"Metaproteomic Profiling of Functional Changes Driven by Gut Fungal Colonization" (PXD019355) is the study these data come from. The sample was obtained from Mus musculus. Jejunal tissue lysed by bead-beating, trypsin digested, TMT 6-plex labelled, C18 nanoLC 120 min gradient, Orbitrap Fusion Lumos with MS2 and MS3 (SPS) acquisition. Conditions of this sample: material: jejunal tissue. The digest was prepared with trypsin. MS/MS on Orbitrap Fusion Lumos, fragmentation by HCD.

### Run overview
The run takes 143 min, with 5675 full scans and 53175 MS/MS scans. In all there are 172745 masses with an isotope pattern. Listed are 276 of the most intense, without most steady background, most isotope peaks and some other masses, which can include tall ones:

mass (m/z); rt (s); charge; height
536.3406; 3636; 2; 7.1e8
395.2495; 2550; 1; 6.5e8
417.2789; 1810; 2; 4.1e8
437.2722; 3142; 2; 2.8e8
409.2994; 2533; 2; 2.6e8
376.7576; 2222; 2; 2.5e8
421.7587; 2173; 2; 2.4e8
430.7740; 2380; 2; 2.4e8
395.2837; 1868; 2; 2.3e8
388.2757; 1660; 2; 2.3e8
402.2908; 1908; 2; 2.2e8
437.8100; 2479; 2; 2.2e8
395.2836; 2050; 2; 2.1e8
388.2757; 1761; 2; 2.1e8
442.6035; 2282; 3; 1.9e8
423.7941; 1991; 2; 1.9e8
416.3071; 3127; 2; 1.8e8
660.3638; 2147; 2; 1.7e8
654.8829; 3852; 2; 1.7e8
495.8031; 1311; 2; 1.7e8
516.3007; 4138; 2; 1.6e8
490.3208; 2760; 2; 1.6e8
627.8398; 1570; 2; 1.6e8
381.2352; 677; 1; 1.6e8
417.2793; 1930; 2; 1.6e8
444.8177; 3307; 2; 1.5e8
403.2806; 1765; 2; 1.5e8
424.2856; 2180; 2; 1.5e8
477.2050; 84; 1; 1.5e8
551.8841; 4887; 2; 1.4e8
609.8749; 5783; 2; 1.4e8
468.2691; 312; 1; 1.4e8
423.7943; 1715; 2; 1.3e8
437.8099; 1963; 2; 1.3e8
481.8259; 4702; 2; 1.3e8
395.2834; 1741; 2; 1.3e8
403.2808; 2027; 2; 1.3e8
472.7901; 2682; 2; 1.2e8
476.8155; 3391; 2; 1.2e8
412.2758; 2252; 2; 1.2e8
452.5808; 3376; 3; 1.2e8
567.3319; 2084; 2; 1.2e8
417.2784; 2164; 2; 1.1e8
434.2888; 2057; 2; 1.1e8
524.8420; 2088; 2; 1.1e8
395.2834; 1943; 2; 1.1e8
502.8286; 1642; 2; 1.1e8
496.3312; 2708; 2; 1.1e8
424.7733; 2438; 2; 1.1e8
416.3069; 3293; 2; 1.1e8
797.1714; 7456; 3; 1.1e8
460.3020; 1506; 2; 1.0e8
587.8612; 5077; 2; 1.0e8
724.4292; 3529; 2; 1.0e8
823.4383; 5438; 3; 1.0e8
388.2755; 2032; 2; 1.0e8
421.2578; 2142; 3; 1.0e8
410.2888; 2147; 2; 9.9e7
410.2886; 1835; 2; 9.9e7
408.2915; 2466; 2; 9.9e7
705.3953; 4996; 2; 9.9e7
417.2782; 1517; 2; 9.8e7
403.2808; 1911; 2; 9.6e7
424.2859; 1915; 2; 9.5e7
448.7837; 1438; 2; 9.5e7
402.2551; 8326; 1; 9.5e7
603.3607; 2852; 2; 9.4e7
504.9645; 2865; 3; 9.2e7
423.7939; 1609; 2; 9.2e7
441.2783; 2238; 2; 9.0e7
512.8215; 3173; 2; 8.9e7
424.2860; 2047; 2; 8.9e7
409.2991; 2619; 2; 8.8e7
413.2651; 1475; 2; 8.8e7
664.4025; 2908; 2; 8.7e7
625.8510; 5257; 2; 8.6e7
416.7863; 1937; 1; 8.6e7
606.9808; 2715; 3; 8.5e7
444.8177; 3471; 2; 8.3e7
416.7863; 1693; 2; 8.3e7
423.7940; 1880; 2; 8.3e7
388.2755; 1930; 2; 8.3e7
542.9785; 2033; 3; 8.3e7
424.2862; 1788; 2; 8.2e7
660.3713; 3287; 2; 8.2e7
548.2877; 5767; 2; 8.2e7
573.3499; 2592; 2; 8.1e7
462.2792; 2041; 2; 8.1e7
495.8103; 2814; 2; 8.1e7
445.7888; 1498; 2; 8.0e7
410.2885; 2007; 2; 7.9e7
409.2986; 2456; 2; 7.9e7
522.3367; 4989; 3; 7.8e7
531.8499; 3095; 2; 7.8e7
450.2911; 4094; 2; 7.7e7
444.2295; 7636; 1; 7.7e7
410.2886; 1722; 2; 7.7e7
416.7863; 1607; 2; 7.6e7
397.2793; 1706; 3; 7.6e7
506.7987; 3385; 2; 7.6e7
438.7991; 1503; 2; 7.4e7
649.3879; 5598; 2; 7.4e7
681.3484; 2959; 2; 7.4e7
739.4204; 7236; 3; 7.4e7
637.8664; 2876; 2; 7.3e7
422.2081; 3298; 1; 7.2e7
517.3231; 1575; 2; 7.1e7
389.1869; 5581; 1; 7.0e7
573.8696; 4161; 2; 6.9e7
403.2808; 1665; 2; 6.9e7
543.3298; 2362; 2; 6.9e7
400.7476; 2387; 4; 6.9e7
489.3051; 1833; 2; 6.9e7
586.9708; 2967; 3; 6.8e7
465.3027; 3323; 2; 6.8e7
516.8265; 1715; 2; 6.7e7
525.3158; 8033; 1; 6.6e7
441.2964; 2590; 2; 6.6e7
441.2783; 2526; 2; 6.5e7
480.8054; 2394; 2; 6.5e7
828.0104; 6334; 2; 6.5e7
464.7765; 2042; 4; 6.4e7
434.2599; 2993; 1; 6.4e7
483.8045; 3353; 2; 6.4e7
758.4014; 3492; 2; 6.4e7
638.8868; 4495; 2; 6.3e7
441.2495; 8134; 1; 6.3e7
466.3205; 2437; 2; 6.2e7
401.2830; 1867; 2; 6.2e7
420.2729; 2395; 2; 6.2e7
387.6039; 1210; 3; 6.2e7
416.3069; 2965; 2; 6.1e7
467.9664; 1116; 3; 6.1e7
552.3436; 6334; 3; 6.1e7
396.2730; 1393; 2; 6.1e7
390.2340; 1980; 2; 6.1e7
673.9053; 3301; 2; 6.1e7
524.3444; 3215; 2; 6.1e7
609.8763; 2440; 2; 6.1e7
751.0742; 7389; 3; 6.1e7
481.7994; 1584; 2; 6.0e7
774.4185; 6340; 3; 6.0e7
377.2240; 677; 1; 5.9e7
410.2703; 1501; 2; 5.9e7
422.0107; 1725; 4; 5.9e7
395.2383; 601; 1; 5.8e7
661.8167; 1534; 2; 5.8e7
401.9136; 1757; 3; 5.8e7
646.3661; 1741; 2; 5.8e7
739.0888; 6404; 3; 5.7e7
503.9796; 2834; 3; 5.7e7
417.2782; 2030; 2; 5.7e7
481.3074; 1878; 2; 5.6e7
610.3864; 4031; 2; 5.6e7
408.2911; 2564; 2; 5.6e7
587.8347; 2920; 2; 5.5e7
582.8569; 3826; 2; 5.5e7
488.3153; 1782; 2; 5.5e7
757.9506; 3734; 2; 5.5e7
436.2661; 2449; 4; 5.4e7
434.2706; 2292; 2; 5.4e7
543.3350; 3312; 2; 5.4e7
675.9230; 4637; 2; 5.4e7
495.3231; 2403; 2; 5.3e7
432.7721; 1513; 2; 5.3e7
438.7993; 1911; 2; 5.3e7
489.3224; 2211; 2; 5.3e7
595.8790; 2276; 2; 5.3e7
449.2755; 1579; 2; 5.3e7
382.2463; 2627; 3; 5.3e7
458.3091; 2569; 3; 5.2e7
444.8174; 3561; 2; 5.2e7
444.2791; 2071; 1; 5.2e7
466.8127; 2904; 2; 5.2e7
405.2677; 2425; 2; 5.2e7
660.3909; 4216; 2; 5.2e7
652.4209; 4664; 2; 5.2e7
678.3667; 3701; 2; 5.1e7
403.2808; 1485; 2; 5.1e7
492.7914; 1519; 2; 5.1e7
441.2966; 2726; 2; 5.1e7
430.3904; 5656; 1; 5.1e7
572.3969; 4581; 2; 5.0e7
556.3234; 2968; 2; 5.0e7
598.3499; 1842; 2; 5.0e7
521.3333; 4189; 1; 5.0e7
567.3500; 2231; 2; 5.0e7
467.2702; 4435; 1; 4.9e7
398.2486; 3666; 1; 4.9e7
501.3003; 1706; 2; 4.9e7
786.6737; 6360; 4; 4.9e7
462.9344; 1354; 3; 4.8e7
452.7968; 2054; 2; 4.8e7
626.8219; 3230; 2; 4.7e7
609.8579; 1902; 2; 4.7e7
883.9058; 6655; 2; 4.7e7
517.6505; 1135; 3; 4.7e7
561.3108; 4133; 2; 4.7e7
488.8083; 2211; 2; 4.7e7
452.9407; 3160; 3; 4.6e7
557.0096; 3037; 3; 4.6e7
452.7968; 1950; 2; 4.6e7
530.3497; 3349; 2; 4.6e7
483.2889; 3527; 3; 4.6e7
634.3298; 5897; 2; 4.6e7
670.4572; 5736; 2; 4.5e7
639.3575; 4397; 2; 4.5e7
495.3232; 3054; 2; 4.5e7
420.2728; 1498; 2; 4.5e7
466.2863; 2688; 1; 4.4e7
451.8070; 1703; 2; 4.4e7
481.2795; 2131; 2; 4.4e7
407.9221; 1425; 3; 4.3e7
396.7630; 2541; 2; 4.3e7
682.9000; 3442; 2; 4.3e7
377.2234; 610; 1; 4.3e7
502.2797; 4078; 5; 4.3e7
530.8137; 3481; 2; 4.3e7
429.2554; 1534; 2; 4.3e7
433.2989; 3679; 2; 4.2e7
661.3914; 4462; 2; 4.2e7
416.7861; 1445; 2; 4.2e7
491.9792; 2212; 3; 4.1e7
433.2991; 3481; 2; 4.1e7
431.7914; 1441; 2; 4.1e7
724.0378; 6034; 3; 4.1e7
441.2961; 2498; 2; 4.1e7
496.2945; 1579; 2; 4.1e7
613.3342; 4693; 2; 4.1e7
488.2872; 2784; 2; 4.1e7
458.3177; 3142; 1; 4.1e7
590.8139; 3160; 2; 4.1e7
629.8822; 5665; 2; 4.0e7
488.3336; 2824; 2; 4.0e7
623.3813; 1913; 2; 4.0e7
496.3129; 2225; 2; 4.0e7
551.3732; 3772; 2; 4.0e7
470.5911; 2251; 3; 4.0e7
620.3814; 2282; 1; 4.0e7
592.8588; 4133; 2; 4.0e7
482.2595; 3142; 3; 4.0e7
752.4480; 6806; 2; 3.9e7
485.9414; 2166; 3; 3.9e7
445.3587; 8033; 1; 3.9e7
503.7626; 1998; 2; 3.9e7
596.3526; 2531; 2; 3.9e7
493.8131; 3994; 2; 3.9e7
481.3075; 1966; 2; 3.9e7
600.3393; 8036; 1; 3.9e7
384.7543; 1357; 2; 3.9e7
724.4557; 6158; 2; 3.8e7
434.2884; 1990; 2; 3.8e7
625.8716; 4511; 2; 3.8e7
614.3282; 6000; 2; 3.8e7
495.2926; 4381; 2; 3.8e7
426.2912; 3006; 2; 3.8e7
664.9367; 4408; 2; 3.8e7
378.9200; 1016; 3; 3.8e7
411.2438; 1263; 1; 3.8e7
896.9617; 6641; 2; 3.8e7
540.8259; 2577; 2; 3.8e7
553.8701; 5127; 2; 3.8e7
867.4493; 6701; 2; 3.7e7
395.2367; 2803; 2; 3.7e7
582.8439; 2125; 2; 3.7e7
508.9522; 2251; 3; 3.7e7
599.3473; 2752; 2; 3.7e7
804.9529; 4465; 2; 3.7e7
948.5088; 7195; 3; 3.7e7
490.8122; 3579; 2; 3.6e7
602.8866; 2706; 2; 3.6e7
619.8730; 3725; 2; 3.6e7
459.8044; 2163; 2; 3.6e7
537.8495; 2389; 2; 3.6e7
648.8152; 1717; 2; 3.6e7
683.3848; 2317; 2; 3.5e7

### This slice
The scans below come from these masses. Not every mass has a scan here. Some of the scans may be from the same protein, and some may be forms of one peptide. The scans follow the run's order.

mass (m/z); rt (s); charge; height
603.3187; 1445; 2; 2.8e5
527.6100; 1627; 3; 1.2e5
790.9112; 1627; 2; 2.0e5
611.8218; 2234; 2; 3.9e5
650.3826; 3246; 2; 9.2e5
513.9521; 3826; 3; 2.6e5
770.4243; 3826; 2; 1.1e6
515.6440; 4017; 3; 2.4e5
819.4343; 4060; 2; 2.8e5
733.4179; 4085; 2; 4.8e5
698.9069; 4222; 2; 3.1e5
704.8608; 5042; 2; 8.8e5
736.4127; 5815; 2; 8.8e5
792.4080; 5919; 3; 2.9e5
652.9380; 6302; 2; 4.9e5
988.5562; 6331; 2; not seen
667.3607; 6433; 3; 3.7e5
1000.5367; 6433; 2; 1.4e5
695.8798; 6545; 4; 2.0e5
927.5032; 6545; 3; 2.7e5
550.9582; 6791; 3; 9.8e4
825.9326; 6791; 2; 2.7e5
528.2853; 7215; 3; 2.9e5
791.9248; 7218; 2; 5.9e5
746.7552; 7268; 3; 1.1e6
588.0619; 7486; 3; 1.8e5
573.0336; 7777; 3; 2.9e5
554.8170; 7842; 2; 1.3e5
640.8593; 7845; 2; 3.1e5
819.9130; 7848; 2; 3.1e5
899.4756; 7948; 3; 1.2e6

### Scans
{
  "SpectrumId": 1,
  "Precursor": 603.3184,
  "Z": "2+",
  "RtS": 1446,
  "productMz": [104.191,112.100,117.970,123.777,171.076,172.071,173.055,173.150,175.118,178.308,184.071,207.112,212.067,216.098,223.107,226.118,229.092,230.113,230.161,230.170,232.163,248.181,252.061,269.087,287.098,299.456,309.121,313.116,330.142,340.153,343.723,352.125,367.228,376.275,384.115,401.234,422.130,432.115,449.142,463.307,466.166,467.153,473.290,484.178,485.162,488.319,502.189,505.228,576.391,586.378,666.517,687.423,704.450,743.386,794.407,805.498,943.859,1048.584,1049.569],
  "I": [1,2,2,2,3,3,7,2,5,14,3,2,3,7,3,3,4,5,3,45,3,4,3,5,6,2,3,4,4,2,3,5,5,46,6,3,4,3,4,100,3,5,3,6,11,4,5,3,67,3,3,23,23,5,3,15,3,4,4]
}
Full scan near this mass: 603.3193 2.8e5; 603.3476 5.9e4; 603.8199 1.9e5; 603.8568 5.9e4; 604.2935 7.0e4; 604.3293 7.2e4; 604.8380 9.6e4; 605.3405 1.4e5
Explained peaks: 376.275 = y1 +K(+229.16); 463.307 = y2 +S; 576.391 = y3 +L; 704.450 = y4 +Q; 805.498 = y5 +T; 173.055 = b2 +DG; 287.098 = b3 +N; 502.189 = b5 +NT; 687.423 = y4-NH3; 343.723 = y4-H2O^2; 269.087 = b3-H2O; 384.115 = b4-NH3; 484.178 = b5-H2O; 485.162 = b5-NH3; 172.071 = internal GN; 216.098 = internal NT; 229.092 = internal NN; 230.113 = internal TQ; 330.142 = internal NNT; 230.170 = whole tag
What it could be:
- DGNNTQLSK(+229.16) - 99%
From: Protein S100-A11 (S100a11, P50543)

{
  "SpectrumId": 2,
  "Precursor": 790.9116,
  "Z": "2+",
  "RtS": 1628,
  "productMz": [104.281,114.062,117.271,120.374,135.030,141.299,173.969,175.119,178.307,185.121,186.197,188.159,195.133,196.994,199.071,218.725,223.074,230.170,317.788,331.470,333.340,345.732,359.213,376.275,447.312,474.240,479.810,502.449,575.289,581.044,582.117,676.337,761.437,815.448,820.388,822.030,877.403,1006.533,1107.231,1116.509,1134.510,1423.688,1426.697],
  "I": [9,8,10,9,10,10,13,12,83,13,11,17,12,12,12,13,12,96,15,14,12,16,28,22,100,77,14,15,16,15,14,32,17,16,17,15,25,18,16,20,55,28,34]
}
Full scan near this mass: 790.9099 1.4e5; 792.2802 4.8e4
Explained peaks: 376.275 = y1 +K(+229.16); 447.312 = y2 +A; 761.437 = y6; 1006.533 = y9 +TGS; 359.213 = b1 +(+229.16)-E; 474.240 = b2 +D; 575.289 = b3 +T; 676.337 = b4 +T; 820.388 = b6 +GS; 877.403 = b7 +G; 1134.510 = b10 +AAD; 1116.509 = b10-H2O; 230.170 = whole tag
What it could be:
- (+229.16)-EDTTGSGAADAK(+229.16) - 99%
From: Elongation factor 1-beta (Eef1b, O70251)

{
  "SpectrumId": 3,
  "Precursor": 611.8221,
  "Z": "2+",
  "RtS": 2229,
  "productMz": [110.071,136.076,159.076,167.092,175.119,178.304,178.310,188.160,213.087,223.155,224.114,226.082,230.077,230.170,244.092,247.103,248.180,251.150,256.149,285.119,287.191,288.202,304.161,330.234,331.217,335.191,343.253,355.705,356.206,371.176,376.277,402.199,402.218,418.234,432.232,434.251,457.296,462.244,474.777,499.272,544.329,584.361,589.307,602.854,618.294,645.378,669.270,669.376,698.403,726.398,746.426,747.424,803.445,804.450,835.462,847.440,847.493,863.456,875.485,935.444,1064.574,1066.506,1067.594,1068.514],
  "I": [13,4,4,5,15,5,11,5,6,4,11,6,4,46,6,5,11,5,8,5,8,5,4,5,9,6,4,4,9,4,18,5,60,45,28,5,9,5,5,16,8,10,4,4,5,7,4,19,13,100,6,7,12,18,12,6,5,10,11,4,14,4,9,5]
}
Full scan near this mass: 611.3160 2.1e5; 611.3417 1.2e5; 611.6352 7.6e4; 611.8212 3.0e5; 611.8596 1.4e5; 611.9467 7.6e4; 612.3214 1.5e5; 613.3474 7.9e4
Explained peaks: 247.103 = y2 +NN; 287.191 = b1 +(+229.16)-G; 402.218 = b2 +D; 499.272 = b3 +P; 669.376 = b5 +IG; 726.398 = b6 +G; 863.456 = b7 +H; 432.232 = b7^2; 230.077 = y2-NH3; 698.403 = a6; 835.462 = a7; 462.244 = internal PIGGH; 110.071 = imm H; 230.170 = whole tag
What it could be:
- (+229.16)-GDPIGGHINN - 99%
From: Unconventional myosin-Id (Myo1d, Q5SYD0)

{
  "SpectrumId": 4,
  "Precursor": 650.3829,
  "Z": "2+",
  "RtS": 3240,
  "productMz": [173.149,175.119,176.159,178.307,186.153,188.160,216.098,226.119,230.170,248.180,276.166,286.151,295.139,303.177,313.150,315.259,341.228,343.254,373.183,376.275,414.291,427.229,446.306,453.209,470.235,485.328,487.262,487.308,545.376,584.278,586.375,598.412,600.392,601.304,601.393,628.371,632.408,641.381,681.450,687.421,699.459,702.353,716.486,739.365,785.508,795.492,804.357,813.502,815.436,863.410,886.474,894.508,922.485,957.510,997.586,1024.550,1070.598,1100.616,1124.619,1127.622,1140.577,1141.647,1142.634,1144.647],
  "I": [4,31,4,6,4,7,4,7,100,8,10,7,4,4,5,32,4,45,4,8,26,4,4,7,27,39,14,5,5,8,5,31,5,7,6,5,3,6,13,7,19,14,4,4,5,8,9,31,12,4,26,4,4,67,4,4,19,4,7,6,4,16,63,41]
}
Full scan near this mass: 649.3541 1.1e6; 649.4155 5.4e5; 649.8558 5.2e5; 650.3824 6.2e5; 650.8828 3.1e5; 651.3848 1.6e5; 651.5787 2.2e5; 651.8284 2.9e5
Explained peaks: 175.119 = y1 +R; 303.177 = y2 +Q; 487.262 = y4 +PS; 601.304 = y5 +N; 702.353 = y6 +T; 815.436 = y7 +I; 886.474 = y8 +A; 957.510 = y9 +A; 343.254 = b1 +(+229.16)-I; 414.291 = b2 +A; 485.328 = b3 +A; 598.412 = b4 +I; 699.459 = b5 +T; 813.502 = b6 +N; 997.586 = b8 +PS; 286.151 = y2-NH3; 373.183 = y3-NH3; 470.235 = y4-NH3; 584.278 = y5-NH3; 681.450 = b5-H2O; 795.492 = b6-H2O; 315.259 = a1; 785.508 = a6; 641.381 = parent-H2O^2; 216.098 = internal TN; 295.139 = internal TNP-H2O; 313.150 = internal TNP; 230.170 = whole tag
What it could be:
- (+229.16)-IAAITNPSQR - 99%
From: Unconventional myosin-Id (Myo1d, Q5SYD0)

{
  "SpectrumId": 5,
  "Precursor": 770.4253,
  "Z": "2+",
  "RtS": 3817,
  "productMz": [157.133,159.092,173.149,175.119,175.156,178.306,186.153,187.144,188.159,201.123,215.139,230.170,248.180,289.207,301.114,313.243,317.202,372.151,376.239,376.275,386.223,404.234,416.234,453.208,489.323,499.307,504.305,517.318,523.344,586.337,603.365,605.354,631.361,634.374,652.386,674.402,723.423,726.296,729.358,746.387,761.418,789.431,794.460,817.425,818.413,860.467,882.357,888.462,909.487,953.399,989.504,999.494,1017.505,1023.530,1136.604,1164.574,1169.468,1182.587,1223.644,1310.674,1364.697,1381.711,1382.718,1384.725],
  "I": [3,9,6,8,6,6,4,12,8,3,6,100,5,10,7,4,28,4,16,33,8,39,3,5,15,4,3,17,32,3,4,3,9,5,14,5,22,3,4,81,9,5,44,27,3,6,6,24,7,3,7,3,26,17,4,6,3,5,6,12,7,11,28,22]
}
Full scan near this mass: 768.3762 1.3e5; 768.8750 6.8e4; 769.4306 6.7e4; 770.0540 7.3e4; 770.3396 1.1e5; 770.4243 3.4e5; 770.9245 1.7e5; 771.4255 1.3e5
Explained peaks: 376.275 = y1 +K(+229.16); 523.344 = y2 +F; 652.386 = y3 +E; 723.423 = y4 +A; 794.460 = y5 +A; 909.487 = y6 +D; 1023.530 = y7 +N; 1136.604 = y8 +I; 1223.644 = y9 +S; 317.202 = b1 +(+229.16)-S; 404.234 = b2 +S; 517.318 = b3 +I; 631.361 = b4 +N; 746.387 = b5 +D; 817.425 = b6 +A; 888.462 = b7 +A; 1017.505 = b8 +E; 1164.574 = b9 +F; 634.374 = y3-H2O; 386.223 = b2-H2O; 499.307 = b3-H2O; 729.358 = b5-NH3; 999.494 = b8-H2O; 289.207 = a1; 376.239 = a2; 489.323 = a3; 603.365 = a4; 789.431 = a6; 860.467 = a7; 989.504 = a8; 761.418 = parent-H2O^2; 201.123 = internal SI; 301.114 = internal NDA; 372.151 = internal NDAA; 230.170 = whole tag
What it could be:
- (+229.16)-SSINDAAEFK(+229.16) - 99%
From: Unconventional myosin-Id (Myo1d, Q5SYD0)

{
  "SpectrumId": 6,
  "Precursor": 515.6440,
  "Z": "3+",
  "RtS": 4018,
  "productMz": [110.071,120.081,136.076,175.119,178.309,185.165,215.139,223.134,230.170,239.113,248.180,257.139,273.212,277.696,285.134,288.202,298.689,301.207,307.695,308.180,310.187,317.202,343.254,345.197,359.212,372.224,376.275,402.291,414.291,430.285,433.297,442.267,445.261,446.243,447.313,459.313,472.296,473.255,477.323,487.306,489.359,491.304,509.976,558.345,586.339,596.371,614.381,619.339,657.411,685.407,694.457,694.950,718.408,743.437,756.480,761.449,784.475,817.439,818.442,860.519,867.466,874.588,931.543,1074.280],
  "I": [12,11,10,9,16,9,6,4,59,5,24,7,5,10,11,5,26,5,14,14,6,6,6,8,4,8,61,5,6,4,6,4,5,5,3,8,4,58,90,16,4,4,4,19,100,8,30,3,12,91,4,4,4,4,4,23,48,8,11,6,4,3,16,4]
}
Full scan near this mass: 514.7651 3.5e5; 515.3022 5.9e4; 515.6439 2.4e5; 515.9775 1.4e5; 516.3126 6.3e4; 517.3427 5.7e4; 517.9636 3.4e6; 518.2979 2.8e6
Explained peaks: 376.275 = y1 +K(+229.16); 477.323 = y2 +T; 614.381 = y3 +H; 307.695 = y3^2; 761.449 = y4 +F; 860.519 = y5 +V; 345.197 = b1 +(+229.16)-D; 473.255 = b2 +Q; 586.339 = b3 +L; 685.407 = b4 +V; 784.475 = b5 +V; 931.543 = b6 +F; 459.313 = y2-H2O; 596.371 = y3-H2O; 298.689 = y3-H2O^2; 743.437 = y4-H2O; 372.224 = y4-H2O^2; 317.202 = a1; 445.261 = a2; 558.345 = a3; 657.411 = a4; 756.480 = a5; 239.113 = internal HT; 257.139 = internal FH-CO; 285.134 = internal FH; 110.071 = imm H; 120.081 = imm F; 230.170 = whole tag
What it could be:
- (+229.16)-DQLVVFHTK(+229.16) - 99%
From: Unconventional myosin-Id (Myo1d, Q5SYD0)

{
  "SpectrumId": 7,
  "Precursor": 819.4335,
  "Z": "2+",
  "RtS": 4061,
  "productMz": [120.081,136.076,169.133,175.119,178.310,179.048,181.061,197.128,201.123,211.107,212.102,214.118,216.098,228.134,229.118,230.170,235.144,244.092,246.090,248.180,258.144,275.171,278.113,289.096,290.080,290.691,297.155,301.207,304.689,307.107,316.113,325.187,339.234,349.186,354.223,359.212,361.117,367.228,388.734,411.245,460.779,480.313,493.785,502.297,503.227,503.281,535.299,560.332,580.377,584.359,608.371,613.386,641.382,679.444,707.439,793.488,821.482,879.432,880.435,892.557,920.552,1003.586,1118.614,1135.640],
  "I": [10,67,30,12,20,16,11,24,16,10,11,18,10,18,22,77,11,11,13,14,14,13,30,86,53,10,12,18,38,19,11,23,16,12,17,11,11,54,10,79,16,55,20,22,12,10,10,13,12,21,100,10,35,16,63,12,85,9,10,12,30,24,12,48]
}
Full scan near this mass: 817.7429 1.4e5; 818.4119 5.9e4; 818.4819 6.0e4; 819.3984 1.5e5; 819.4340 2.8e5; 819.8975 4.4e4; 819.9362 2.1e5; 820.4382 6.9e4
Explained peaks: 179.048 = y1 +C(+57.02); 307.107 = y2 +Q; 503.227 = y4 +PV; 367.228 = b1 +(+229.16)-H; 480.313 = b2 +L; 608.371 = b3 +Q; 707.439 = b4 +V; 821.482 = b5 +N; 920.552 = b6 +V; 460.779 = b6^2; 1135.640 = b8 +TN; 289.096 = y2-H2O; 290.080 = y2-NH3; 1003.586 = b7-H2O; 502.297 = b7-H2O^2; 1118.614 = b8-NH3; 339.234 = a1; 580.377 = a3; 679.444 = a4; 793.488 = a5; 892.557 = a6; 325.187 = internal PVQ; 230.170 = whole tag
What it could be:
- (+229.16)-HLQVNVTNPVQC(+57.02) - 99%
From: Unconventional myosin-Id (Myo1d, Q5SYD0)

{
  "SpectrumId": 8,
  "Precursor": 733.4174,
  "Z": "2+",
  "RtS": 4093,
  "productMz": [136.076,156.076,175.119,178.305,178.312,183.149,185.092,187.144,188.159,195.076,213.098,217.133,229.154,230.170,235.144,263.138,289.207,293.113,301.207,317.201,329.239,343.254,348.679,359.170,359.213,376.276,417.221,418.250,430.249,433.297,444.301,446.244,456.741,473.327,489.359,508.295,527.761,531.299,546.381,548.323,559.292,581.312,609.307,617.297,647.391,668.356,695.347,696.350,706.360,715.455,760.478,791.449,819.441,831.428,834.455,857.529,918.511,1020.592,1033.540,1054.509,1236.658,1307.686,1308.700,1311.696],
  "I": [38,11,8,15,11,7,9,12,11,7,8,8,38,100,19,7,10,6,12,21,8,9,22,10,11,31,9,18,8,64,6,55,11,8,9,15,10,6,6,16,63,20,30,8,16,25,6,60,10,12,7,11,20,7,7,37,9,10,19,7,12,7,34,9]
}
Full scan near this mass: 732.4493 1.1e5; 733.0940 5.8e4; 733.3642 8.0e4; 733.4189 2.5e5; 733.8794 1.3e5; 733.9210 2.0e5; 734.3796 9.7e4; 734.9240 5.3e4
Explained peaks: 376.276 = y1 +K(+229.16); 433.297 = y2 +G; 548.323 = y3 +D; 647.391 = y4 +V; 760.478 = y5 +L; 857.529 = y6 +P; 1020.592 = y7 +Y; 317.201 = b1 +(+229.16)-S; 446.244 = b2 +E; 609.307 = b3 +Y; 706.360 = b4 +P; 819.441 = b5 +L; 918.511 = b6 +V; 1033.540 = b7 +D; 531.299 = y3-NH3; 289.207 = a1; 418.250 = a2; 581.312 = a3; 791.449 = a5; 136.076 = imm Y; 230.170 = whole tag
What it could be:
- (+229.16)-SEYPLVDGK(+229.16) - 99%
From: Hydroxymethylglutaryl-CoA synthase, mitochondrial (Hmgcs2, P54869)

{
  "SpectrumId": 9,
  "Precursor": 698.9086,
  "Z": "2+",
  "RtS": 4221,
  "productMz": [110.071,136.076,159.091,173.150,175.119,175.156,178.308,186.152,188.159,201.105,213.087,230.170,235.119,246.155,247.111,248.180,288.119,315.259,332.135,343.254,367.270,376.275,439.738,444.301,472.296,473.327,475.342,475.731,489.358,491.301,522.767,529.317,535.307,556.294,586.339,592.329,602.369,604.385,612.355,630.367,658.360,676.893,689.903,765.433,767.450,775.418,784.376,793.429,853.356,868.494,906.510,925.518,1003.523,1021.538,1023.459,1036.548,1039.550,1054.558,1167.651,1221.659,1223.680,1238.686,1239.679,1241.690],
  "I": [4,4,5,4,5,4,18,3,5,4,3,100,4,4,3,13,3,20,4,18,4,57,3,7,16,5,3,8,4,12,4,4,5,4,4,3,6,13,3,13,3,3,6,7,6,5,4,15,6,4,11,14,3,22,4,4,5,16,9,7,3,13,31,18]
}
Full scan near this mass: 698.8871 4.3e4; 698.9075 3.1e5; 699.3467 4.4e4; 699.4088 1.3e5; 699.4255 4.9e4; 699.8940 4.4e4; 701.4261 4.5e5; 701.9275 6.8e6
Explained peaks: 376.275 = y1 +K(+229.16); 491.301 = y2 +D; 604.385 = y3 +I; 767.450 = y4 +Y; 868.494 = y5 +T; 925.518 = y6 +G; 1054.558 = y7 +E; 343.254 = b1 +(+229.16)-I; 472.296 = b2 +E; 529.317 = b3 +G; 630.367 = b4 +T; 793.429 = b5 +Y; 906.510 = b6 +I; 1021.538 = b7 +D; 1036.548 = y7-H2O; 612.355 = b4-H2O; 775.418 = b5-H2O; 1003.523 = b7-H2O; 315.259 = a1; 444.301 = a2; 602.369 = a4; 765.433 = a5; 689.903 = parent-H2O^2; 288.119 = internal EGT; 136.076 = imm Y; 230.170 = whole tag
What it could be:
- (+229.16)-IEGTYIDK(+229.16) - 50%
- (+229.16)-LEGTYLDK(+229.16) - 50%
The sequence fits with Ile and with Leu.
From: Small ribosomal subunit protein uS17 (Rps11, P62281) (or a close relative)

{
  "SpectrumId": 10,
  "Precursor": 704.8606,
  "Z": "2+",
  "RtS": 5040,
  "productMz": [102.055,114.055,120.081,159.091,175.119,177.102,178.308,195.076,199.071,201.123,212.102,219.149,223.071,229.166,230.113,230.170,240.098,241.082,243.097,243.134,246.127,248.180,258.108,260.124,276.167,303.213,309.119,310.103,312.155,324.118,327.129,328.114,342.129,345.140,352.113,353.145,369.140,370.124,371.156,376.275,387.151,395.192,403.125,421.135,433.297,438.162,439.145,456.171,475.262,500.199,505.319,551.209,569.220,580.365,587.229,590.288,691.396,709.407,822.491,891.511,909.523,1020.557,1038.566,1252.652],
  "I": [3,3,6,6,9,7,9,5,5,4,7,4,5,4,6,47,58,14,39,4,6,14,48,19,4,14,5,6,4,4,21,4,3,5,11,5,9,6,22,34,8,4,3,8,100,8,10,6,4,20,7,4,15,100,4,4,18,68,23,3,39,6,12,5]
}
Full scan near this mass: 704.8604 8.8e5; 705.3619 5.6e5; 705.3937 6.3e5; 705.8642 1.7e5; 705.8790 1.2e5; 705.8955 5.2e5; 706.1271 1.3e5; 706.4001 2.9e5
Explained peaks: 376.275 = y1 +K(+229.16); 433.297 = y2 +G; 580.365 = y3 +F; 709.407 = y4 +E; 822.491 = y5 +L; 909.523 = y6 +S; 1038.566 = y7 +E; 114.055 = b1 +(+42.01)-A; 243.097 = b2 +E; 371.156 = b3 +Q; 500.199 = b4 +E; 587.229 = b5 +S; 691.396 = y4-H2O; 891.511 = y6-H2O; 1020.557 = y7-H2O; 353.145 = b3-H2O; 569.220 = b5-H2O; 201.123 = internal SL; 230.113 = internal EQ-CO; 240.098 = internal EQ-H2O; 243.134 = internal LE; 258.108 = internal EQ; 327.129 = internal QES-H2O; 345.140 = internal QES; 369.140 = internal EQE-H2O; 387.151 = internal EQE; 102.055 = imm E; 120.081 = imm F; 230.170 = whole tag
What it could be:
- (+42.01)-AEQESLEFGK(+229.16) - 99%
From: Unconventional myosin-Id (Myo1d, Q5SYD0)

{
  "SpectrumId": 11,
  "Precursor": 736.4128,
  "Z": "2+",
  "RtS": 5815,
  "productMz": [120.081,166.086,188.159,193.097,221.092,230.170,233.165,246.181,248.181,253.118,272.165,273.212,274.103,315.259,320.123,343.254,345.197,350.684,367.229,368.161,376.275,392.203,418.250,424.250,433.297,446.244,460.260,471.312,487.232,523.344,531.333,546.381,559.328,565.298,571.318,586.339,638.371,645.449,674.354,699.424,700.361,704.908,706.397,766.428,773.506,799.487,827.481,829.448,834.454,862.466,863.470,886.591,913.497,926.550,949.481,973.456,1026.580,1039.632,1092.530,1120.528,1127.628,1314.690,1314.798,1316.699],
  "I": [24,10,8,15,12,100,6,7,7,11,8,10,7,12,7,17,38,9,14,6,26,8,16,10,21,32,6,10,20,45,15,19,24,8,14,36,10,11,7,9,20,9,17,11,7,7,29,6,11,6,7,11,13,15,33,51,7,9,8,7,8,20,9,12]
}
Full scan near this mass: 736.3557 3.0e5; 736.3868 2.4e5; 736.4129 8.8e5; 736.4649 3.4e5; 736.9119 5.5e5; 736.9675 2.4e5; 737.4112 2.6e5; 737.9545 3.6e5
Explained peaks: 376.275 = y1 +K(+229.16); 523.344 = y2 +F; 638.371 = y3 +D; 766.428 = y4 +Q; 913.497 = y5 +F; 1026.580 = y6 +L; 1127.628 = y7 +T; 345.197 = b1 +(+229.16)-D; 446.244 = b2 +T; 559.328 = b3 +L; 706.397 = b4 +F; 834.454 = b5 +Q; 949.481 = b6 +D; 418.250 = a2; 531.333 = a3; 120.081 = imm F; 230.170 = whole tag
What it could be:
- (+229.16)-DTLFQDFK(+229.16) - 99%
From: Unconventional myosin-Id (Myo1d, Q5SYD0)

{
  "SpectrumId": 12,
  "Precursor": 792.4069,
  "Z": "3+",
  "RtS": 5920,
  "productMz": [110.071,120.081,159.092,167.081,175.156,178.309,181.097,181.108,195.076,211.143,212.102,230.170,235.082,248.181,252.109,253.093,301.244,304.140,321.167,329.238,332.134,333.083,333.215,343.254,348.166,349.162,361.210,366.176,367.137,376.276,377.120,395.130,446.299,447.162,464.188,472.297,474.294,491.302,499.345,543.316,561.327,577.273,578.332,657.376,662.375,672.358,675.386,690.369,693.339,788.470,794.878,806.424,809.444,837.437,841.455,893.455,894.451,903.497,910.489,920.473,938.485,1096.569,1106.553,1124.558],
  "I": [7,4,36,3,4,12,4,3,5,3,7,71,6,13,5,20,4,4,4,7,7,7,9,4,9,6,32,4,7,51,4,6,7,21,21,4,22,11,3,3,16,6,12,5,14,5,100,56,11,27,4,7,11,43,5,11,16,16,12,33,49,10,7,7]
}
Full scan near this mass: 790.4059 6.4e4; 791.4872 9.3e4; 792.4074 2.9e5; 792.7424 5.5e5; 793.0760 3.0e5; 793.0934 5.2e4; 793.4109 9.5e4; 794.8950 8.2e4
Explained peaks: 376.276 = y1 +K(+229.16); 491.302 = y2 +D; 578.332 = y3 +S; 675.386 = y4 +P; 788.470 = y5 +L; 903.497 = y6 +D; 361.210 = b1 +(+229.16)-M; 474.294 = b2 +I; 561.327 = b3 +S; 690.369 = b4 +E; 837.437 = b5 +F; 938.485 = b6 +T; 1124.558 = b7 +W; 657.376 = y4-H2O; 543.316 = b3-H2O; 672.358 = b4-H2O; 920.473 = b6-H2O; 1106.553 = b7-H2O; 333.215 = a1; 446.299 = a2; 662.375 = a4; 809.444 = a5; 910.489 = a6; 1096.569 = a7; 211.143 = internal LP; 212.102 = internal PN; 252.109 = internal NH; 253.093 = internal HD; 349.162 = internal PNH; 366.176 = internal HDL; 367.137 = internal NHD; 464.188 = internal PNHD; 577.273 = internal PNHDL; 110.071 = imm H; 120.081 = imm F; 159.092 = imm W; 230.170 = whole tag
What it could be:
- (+229.16)-MISEFTWPNHDLPSDK(+229.16) - 99%
From: Unconventional myosin-Id (Myo1d, Q5SYD0)

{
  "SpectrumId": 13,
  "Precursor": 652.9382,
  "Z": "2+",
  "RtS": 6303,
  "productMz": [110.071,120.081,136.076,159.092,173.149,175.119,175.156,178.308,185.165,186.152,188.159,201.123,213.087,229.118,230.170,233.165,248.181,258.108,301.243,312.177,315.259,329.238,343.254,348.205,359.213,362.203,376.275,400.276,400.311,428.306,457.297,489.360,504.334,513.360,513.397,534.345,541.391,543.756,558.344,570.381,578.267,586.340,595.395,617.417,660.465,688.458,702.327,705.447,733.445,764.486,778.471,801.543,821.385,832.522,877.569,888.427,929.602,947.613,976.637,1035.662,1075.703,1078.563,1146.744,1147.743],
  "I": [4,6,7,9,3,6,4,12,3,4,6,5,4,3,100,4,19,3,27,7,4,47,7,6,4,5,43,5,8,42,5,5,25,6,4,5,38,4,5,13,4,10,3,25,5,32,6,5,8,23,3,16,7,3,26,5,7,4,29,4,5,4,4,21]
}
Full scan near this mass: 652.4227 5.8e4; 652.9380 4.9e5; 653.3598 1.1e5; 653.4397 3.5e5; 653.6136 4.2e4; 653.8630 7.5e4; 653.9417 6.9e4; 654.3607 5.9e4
Explained peaks: 376.275 = y1 +K(+229.16); 504.334 = y2 +Q; 617.417 = y3 +L; 764.486 = y4 +F; 877.569 = y5 +L; 976.637 = y6 +V; 329.238 = b1 +(+229.16)-V; 428.306 = b2 +V; 541.391 = b3 +L; 688.458 = b4 +F; 801.543 = b5 +L; 929.602 = b6 +Q; 301.243 = a1; 400.311 = a2; 513.397 = a3; 660.465 = a4; 120.081 = imm F; 230.170 = whole tag
What it could be:
- (+229.16)-VVLFLQK(+229.16) - 99%
From: Unconventional myosin-Id (Myo1d, Q5SYD0)

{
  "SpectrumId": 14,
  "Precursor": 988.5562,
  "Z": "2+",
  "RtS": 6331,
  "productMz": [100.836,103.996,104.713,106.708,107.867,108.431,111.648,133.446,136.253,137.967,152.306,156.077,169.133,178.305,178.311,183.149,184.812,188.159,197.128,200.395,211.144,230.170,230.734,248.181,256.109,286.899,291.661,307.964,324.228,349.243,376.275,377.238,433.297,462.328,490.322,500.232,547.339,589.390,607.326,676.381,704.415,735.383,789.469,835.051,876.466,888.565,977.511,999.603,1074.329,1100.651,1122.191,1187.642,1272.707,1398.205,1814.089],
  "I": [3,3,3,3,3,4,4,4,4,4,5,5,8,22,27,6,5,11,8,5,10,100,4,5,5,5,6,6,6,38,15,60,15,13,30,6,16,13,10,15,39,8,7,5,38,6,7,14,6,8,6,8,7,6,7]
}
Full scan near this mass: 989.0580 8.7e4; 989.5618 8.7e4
Explained peaks: 376.275 = y1 +K(+229.16); 433.297 = y2 +G; 547.339 = y3 +N; 676.381 = y4 +E; 789.469 = y5 +I; 999.603 = y7 +PL; 1100.651 = y8 +T; 1272.707 = y10 +GD; 377.238 = b1 +(+229.16)-F; 490.322 = b2 +I; 589.390 = b3 +V; 704.415 = b4 +D; 876.466 = b6 +GD; 977.511 = b7 +T; 1187.642 = b9 +PL; 735.383 = y12-NH3^2; 349.243 = a1; 462.328 = a2; 183.149 = internal PL-CO; 211.144 = internal PL; 324.228 = internal PLI; 230.170 = whole tag
What it could be:
- (+229.16)-FIVDGDTPLIENGK(+229.16) - 99%
From: Unconventional myosin-Id (Myo1d, Q5SYD0)

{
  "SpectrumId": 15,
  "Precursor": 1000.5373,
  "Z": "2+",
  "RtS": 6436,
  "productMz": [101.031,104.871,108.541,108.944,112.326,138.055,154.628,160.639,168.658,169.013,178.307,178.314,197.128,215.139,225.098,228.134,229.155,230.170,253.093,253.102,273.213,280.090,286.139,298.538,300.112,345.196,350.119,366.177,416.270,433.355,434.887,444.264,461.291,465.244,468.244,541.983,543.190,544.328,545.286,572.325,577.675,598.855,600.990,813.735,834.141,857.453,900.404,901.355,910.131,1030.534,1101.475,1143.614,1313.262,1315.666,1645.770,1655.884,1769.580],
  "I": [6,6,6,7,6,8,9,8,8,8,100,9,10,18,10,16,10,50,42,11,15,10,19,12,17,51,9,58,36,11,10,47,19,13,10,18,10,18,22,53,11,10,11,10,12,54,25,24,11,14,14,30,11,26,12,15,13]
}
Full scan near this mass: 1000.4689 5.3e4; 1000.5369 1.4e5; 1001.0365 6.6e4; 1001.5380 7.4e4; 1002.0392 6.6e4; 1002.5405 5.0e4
Explained peaks: 229.155 = y2 +PL; 545.286 = y4 +C(+57.02)R; 1030.534 = y9; 1143.614 = y10 +I; 1315.666 = y12 +GD; 1655.884 = y15 +VQI; 345.196 = b1 +(+229.16)-D; 444.264 = b2 +V; 572.325 = b3 +Q; 857.453 = b6 +IGD; 416.270 = a2; 544.328 = a3; 286.139 = internal IGD; 230.170 = whole tag
What it could be:
- (+229.16)-DVQIGDIVTVGEC(+57.02)RPL - 99%
From: Small ribosomal subunit protein uS17 (Rps11, P62281)

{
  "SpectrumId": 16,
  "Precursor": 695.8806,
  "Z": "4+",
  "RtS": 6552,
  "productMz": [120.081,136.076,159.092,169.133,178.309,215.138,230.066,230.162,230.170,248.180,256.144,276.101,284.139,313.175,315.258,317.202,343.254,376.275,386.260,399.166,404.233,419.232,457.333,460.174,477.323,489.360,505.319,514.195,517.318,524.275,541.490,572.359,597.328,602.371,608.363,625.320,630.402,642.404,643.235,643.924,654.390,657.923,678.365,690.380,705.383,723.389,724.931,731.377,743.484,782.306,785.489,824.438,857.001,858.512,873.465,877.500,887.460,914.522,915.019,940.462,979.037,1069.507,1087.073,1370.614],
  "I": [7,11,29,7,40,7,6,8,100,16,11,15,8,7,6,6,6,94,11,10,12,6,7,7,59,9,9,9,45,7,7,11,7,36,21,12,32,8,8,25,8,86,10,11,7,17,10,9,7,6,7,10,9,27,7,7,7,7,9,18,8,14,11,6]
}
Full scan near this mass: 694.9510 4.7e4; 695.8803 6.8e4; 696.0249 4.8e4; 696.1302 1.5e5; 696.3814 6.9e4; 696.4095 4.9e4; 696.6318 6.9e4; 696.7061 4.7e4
Explained peaks: 376.275 = y1 +K(+229.16); 477.323 = y2 +T; 608.363 = y3 +M; 723.389 = y4 +D; 824.438 = y5 +T; 317.202 = b1 +(+229.16)-S; 404.233 = b2 +S; 517.318 = b3 +I; 630.402 = b4 +L; 743.484 = b5 +L; 858.512 = b6 +D; 657.923 = b8^2 +VK(+229.16); 857.001 = b11^2 +PWD; 914.522 = b12^2 +D; 979.037 = b13^2 +E; 1087.073 = b15^2 +TD; 230.162 = y2-H2O^2; 705.383 = y4-H2O; 256.144 = internal PW-CO; 284.139 = internal PW; 399.166 = internal PWD; 457.333 = internal VK(+229.16); 514.195 = internal PWDD; 572.359 = internal DVK(+229.16); 643.235 = internal PWDDE; 159.092 = imm W; 230.170 = whole tag; 915.019 = b12^2 iso1
What it could be:
- (+229.16)-SSILLDVK(+229.16)PWDDETDMTK(+229.16) - 99%
From: Elongation factor 1-beta (Eef1b, O70251)

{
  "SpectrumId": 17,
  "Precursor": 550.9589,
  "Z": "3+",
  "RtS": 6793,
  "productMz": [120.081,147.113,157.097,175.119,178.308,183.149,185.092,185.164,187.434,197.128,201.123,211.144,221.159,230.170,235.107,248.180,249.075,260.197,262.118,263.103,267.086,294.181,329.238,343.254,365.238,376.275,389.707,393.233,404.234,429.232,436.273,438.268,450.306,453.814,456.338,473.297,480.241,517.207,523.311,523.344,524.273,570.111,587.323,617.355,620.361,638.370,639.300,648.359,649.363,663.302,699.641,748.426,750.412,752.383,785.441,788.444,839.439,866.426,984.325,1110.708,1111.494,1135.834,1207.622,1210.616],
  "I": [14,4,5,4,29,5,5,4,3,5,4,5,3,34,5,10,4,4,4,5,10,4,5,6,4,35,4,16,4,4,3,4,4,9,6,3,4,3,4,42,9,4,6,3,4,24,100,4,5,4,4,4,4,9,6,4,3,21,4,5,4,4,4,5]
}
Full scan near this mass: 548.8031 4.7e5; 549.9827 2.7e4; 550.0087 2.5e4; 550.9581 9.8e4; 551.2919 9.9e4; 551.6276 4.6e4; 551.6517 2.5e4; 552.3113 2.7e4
Explained peaks: 376.275 = y1 +K(+229.16); 523.344 = y2 +F; 638.370 = y3 +D; 785.441 = y4 +F; 393.233 = b1 +(+229.16)-Y; 524.273 = b2 +M; 639.300 = b3 +D; 752.383 = b4 +I; 866.426 = b5 +N; 620.361 = y3-H2O; 1111.494 = b7-NH3; 365.238 = a1; 235.107 = internal FD-CO; 262.118 = internal NF; 263.103 = internal FD; 120.081 = imm F; 230.170 = whole tag
What it could be:
- (+229.16)-YMDINFDFK(+229.16) - 90%
- (+229.16)-YMDVQFDFK(+229.16) - 5%
More than one peptide fits the precursor and some of the fragments.
From: Unconventional myosin-Id (Myo1d, Q5SYD0) (or a close relative)

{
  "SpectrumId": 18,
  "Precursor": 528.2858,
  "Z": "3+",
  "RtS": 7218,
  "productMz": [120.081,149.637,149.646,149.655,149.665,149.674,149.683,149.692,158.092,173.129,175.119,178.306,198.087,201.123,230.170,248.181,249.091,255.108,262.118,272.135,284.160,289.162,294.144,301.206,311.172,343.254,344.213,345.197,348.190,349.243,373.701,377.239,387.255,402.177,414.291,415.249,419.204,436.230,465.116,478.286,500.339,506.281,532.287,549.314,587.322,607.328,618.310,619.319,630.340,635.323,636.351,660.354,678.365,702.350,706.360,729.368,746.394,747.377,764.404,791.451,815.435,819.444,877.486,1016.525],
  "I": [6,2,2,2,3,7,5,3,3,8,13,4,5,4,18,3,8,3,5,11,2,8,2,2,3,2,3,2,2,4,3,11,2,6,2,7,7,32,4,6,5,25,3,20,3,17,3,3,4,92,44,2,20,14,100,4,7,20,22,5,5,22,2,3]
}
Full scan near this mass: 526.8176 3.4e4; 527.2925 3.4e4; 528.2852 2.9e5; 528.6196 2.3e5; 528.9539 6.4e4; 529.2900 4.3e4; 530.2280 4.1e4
Explained peaks: 175.119 = y1 +R; 289.162 = y2 +N; 436.230 = y3 +F; 549.314 = y4 +I; 636.351 = y5 +S; 764.404 = y6 +Q; 877.486 = y7 +L; 377.239 = b1 +(+229.16)-F; 506.281 = b2 +E; 635.323 = b3 +E; 706.360 = b4 +A; 819.444 = b5 +L; 158.092 = y1-NH3; 272.135 = y2-NH3; 419.204 = y3-NH3; 532.287 = y4-NH3; 619.319 = y5-NH3; 746.394 = y6-H2O; 747.377 = y6-NH3; 373.701 = y6-H2O^2; 1016.525 = b7-H2O; 349.243 = a1; 478.286 = a2; 607.328 = a3; 678.365 = a4; 791.451 = a5; 173.129 = internal SI-CO; 201.123 = internal SI; 262.118 = internal FN; 348.190 = internal SIF; 120.081 = imm F; 230.170 = whole tag
What it could be:
- (+229.16)-FEEALQSIFNR - 99%
From: Unconventional myosin-Id (Myo1d, Q5SYD0)

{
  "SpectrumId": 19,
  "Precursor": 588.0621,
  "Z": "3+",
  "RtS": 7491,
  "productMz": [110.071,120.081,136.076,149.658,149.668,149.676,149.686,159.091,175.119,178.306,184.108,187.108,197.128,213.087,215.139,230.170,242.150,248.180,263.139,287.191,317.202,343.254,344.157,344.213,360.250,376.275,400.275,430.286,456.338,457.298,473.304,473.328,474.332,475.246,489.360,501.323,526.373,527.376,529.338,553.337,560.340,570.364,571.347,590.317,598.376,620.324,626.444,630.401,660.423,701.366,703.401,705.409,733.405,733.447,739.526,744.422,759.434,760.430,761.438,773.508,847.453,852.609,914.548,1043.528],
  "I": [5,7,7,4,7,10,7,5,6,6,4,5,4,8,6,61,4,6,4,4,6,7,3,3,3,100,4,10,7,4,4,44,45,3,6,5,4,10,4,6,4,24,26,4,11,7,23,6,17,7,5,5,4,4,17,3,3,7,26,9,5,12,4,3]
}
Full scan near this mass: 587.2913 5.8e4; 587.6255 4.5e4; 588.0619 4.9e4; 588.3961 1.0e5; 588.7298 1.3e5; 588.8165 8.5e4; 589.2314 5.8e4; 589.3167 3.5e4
Explained peaks: 376.275 = y1 +K(+229.16); 489.360 = y2 +L; 660.423 = y4 +GN; 773.508 = y5 +L; 343.254 = b1 +(+229.16)-I; 456.338 = b2 +L; 527.376 = b3 +A; 626.444 = b4 +V; 739.526 = b5 +I; 852.609 = b6 +L; 110.071 = imm H; 230.170 = whole tag
What it could be:
- (+229.16)-ILAVILHLGNLK(+229.16) - 99%
From: Unconventional myosin-Id (Myo1d, Q5SYD0)

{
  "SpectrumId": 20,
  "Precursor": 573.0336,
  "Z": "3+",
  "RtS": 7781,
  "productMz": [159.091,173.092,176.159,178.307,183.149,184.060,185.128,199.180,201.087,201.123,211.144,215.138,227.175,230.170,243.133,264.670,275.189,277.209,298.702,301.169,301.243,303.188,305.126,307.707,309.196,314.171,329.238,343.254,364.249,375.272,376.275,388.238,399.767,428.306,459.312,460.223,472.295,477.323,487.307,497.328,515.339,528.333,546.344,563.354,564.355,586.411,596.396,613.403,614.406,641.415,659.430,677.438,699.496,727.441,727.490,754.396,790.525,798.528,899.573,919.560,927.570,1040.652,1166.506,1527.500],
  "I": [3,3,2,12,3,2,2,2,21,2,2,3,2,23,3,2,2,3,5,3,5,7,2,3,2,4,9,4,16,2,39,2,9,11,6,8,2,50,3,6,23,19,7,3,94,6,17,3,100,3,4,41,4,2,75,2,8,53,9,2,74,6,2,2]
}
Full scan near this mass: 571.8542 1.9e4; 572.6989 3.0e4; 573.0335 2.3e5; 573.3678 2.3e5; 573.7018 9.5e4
Explained peaks: 376.275 = y1 +K(+229.16); 477.323 = y2 +T; 564.355 = y3 +S; 677.438 = y4 +L; 790.525 = y5 +L; 919.560 = y6 +E; 329.238 = b1 +(+229.16)-V; 428.306 = b2 +V; 515.339 = b3 +S; 614.406 = b4 +V; 727.490 = b5 +I; 798.528 = b6 +A; 927.570 = b7 +E; 1040.652 = b8 +L; 459.312 = y2-H2O; 546.344 = y3-H2O; 659.430 = y4-H2O; 497.328 = b3-H2O; 596.396 = b4-H2O; 301.243 = a1; 586.411 = a4; 699.496 = a5; 899.573 = a7; 173.092 = internal AE-CO; 185.128 = internal IA; 199.180 = internal LL-CO; 201.087 = internal AE; 201.123 = internal LS; 215.138 = internal EL-CO; 227.175 = internal LL; 243.133 = internal EL; 314.171 = internal IAE; 230.170 = whole tag
What it could be:
- (+229.16)-VVSVIAELLSTK(+229.16) - 99%
From: Unconventional myosin-Id (Myo1d, Q5SYD0)

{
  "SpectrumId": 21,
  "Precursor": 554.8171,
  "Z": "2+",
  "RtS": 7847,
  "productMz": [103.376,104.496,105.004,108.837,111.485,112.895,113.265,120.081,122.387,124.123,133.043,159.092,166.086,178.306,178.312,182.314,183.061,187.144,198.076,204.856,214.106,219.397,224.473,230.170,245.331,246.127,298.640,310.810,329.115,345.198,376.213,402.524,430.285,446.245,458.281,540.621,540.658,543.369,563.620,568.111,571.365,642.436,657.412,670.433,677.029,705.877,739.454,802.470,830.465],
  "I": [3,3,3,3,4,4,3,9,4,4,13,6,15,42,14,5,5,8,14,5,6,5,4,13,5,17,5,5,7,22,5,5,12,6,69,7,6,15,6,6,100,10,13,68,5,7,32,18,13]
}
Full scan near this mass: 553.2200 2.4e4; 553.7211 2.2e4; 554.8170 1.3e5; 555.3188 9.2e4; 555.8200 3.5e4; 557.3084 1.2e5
Explained peaks: 166.086 = y1 +F; 345.198 = b1 +(+229.16)-D; 458.281 = b2 +L; 571.365 = b3 +I; 670.433 = b4 +V; 830.465 = b5 +C(+57.02); 430.285 = a2; 543.369 = a3; 642.436 = a4; 802.470 = a5; 120.081 = imm F; 133.043 = imm C(cam); 230.170 = whole tag
What it could be:
- (+229.16)-DLIVC(+57.02)LF - 98%
From: Unconventional myosin-Id (Myo1d, Q5SYD0)

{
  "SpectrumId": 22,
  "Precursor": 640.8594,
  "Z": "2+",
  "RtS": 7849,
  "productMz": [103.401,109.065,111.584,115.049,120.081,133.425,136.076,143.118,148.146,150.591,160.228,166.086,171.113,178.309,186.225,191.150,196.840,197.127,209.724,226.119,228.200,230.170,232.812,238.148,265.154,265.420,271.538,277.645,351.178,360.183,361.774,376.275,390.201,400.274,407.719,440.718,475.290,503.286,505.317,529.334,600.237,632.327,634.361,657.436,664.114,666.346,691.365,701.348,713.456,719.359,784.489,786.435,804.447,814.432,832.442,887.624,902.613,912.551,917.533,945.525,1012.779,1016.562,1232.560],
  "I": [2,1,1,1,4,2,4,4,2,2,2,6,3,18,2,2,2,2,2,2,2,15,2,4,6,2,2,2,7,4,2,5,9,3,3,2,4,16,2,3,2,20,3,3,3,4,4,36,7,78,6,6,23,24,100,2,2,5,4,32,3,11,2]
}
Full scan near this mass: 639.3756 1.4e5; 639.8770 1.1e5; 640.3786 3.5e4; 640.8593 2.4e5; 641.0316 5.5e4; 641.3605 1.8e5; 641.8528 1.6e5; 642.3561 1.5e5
Explained peaks: 166.086 = y1 +F; 265.154 = y2 +V; 390.201 = b1 +(+229.16)-C(+57.02); 503.286 = b2 +I; 632.327 = b3 +E; 719.359 = b4 +S; 832.442 = b5 +L; 945.525 = b6 +I; 1016.562 = b7 +A; 701.348 = b4-H2O; 814.432 = b5-H2O; 475.290 = a2; 691.365 = a4; 804.447 = a5; 917.533 = a6; 143.118 = internal AV-CO; 171.113 = internal AV; 120.081 = imm F; 230.170 = whole tag
What it could be:
- (+229.16)-C(+57.02)IESLIAVF - 99%
From: Protein S100-A11 (S100a11, P50543)

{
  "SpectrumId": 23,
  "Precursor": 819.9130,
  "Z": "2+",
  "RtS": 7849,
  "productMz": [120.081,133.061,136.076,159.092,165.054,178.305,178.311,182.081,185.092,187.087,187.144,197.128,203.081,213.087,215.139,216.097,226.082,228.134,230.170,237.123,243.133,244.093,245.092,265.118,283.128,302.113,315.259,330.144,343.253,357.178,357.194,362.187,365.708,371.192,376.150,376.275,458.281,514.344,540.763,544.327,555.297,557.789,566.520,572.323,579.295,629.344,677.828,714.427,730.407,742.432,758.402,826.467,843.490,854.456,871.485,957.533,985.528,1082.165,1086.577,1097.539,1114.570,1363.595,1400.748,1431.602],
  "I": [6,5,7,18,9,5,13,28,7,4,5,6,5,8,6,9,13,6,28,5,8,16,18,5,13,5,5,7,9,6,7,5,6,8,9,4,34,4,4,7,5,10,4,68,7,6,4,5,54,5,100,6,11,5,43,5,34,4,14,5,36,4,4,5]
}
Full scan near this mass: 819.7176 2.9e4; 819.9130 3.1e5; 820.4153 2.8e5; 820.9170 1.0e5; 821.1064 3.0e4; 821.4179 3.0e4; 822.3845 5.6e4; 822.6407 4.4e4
Explained peaks: 182.081 = y1 +Y; 283.128 = y2 +T; 343.253 = b1 +(+229.16)-L; 458.281 = b2 +D; 572.323 = b3 +N; 758.402 = b4 +W; 871.485 = b5 +L; 985.528 = b6 +N; 1114.570 = b7 +E; 265.118 = y2-H2O; 555.297 = b3-NH3; 854.456 = b5-NH3; 1097.539 = b7-NH3; 315.259 = a1; 544.327 = a3; 730.407 = a4; 843.490 = a5; 957.533 = a6; 1086.577 = a7; 215.139 = internal EL-CO; 216.097 = internal NE-CO; 226.082 = internal NE-H2O; 228.134 = internal LN; 243.133 = internal EL; 244.093 = internal NE; 357.178 = internal LNE; 136.076 = imm Y; 159.092 = imm W; 230.170 = whole tag
What it could be:
- (+229.16)-LDNWLNELETY - 99%
From: Ras-related protein Rab-18 (Rab18, P35293)

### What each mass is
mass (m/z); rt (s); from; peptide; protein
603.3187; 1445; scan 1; DGNNTQLSK(+229.16); S100a11
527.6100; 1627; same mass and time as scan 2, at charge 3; (+229.16)-EDTTGSGAADAK(+229.16); Eef1b
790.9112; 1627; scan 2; (+229.16)-EDTTGSGAADAK(+229.16); Eef1b
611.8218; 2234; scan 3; (+229.16)-GDPIGGHINN; Myo1d
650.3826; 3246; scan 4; (+229.16)-IAAITNPSQR; Myo1d
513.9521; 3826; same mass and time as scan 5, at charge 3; (+229.16)-SSINDAAEFK(+229.16); Myo1d
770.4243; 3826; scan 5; (+229.16)-SSINDAAEFK(+229.16); Myo1d
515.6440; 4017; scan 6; (+229.16)-DQLVVFHTK(+229.16); Myo1d
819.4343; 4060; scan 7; (+229.16)-HLQVNVTNPVQC(+57.02); Myo1d
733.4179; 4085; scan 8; (+229.16)-SEYPLVDGK(+229.16); Hmgcs2
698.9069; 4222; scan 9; (+229.16)-IEGTYIDK(+229.16) (I or L uncertain); Rps11 (or a close relative)
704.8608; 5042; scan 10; (+42.01)-AEQESLEFGK(+229.16); Myo1d
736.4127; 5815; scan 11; (+229.16)-DTLFQDFK(+229.16); Myo1d
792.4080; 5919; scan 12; (+229.16)-MISEFTWPNHDLPSDK(+229.16); Myo1d
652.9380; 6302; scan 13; (+229.16)-VVLFLQK(+229.16); Myo1d
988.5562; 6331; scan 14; (+229.16)-FIVDGDTPLIENGK(+229.16); Myo1d
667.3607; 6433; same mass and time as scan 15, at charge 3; (+229.16)-DVQIGDIVTVGEC(+57.02)RPL; Rps11
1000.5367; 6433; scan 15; (+229.16)-DVQIGDIVTVGEC(+57.02)RPL; Rps11
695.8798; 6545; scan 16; (+229.16)-SSILLDVK(+229.16)PWDDETDMTK(+229.16); Eef1b
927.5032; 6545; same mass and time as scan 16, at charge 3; (+229.16)-SSILLDVK(+229.16)PWDDETDMTK(+229.16); Eef1b
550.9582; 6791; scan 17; (+229.16)-YMDINFDFK(+229.16); Myo1d (or a close relative)
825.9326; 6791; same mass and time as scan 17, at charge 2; (+229.16)-YMDINFDFK(+229.16); Myo1d (or a close relative)
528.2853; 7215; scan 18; (+229.16)-FEEALQSIFNR; Myo1d
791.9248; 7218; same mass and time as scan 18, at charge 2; (+229.16)-FEEALQSIFNR; Myo1d
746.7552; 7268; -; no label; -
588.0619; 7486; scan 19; (+229.16)-ILAVILHLGNLK(+229.16); Myo1d
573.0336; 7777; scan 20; (+229.16)-VVSVIAELLSTK(+229.16); Myo1d
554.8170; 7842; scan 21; (+229.16)-DLIVC(+57.02)LF; Myo1d
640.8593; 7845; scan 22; (+229.16)-C(+57.02)IESLIAVF; S100a11
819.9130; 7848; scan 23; (+229.16)-LDNWLNELETY; Rab18
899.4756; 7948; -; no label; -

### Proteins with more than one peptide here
- Scans 1 and 22: 2 peptides of Protein S100-A11 (S100a11, P50543). These scans cover residues 8-16 and 23-31 of its 98 residues.
- Scans 2 and 16: 2 peptides of Elongation factor 1-beta (Eef1b, O70251). These scans cover residues 85-96 and 140-157 of its 225 residues.
- Scans 3, 4, 5, 6, 7, 10, 11, 12, 13, 14, 17, 18, 19, 20 and 21: 15 peptides of Unconventional myosin-Id (Myo1d, Q5SYD0). These scans cover residues 2-11, 119-128, 165-183, 239-248, 270-307, 525-532, 641-656, 701-707, 772-782, 914-922, 926-932 and 959-970 of its 1006 residues. 1 of the peptides could also come from a close relative.
- Scans 9 and 15: 2 peptides of Small ribosomal subunit protein uS17 (Rps11, P62281). These scans cover residues 51-58 and 119-134 of its 158 residues. 1 of the peptides could also come from a close relative.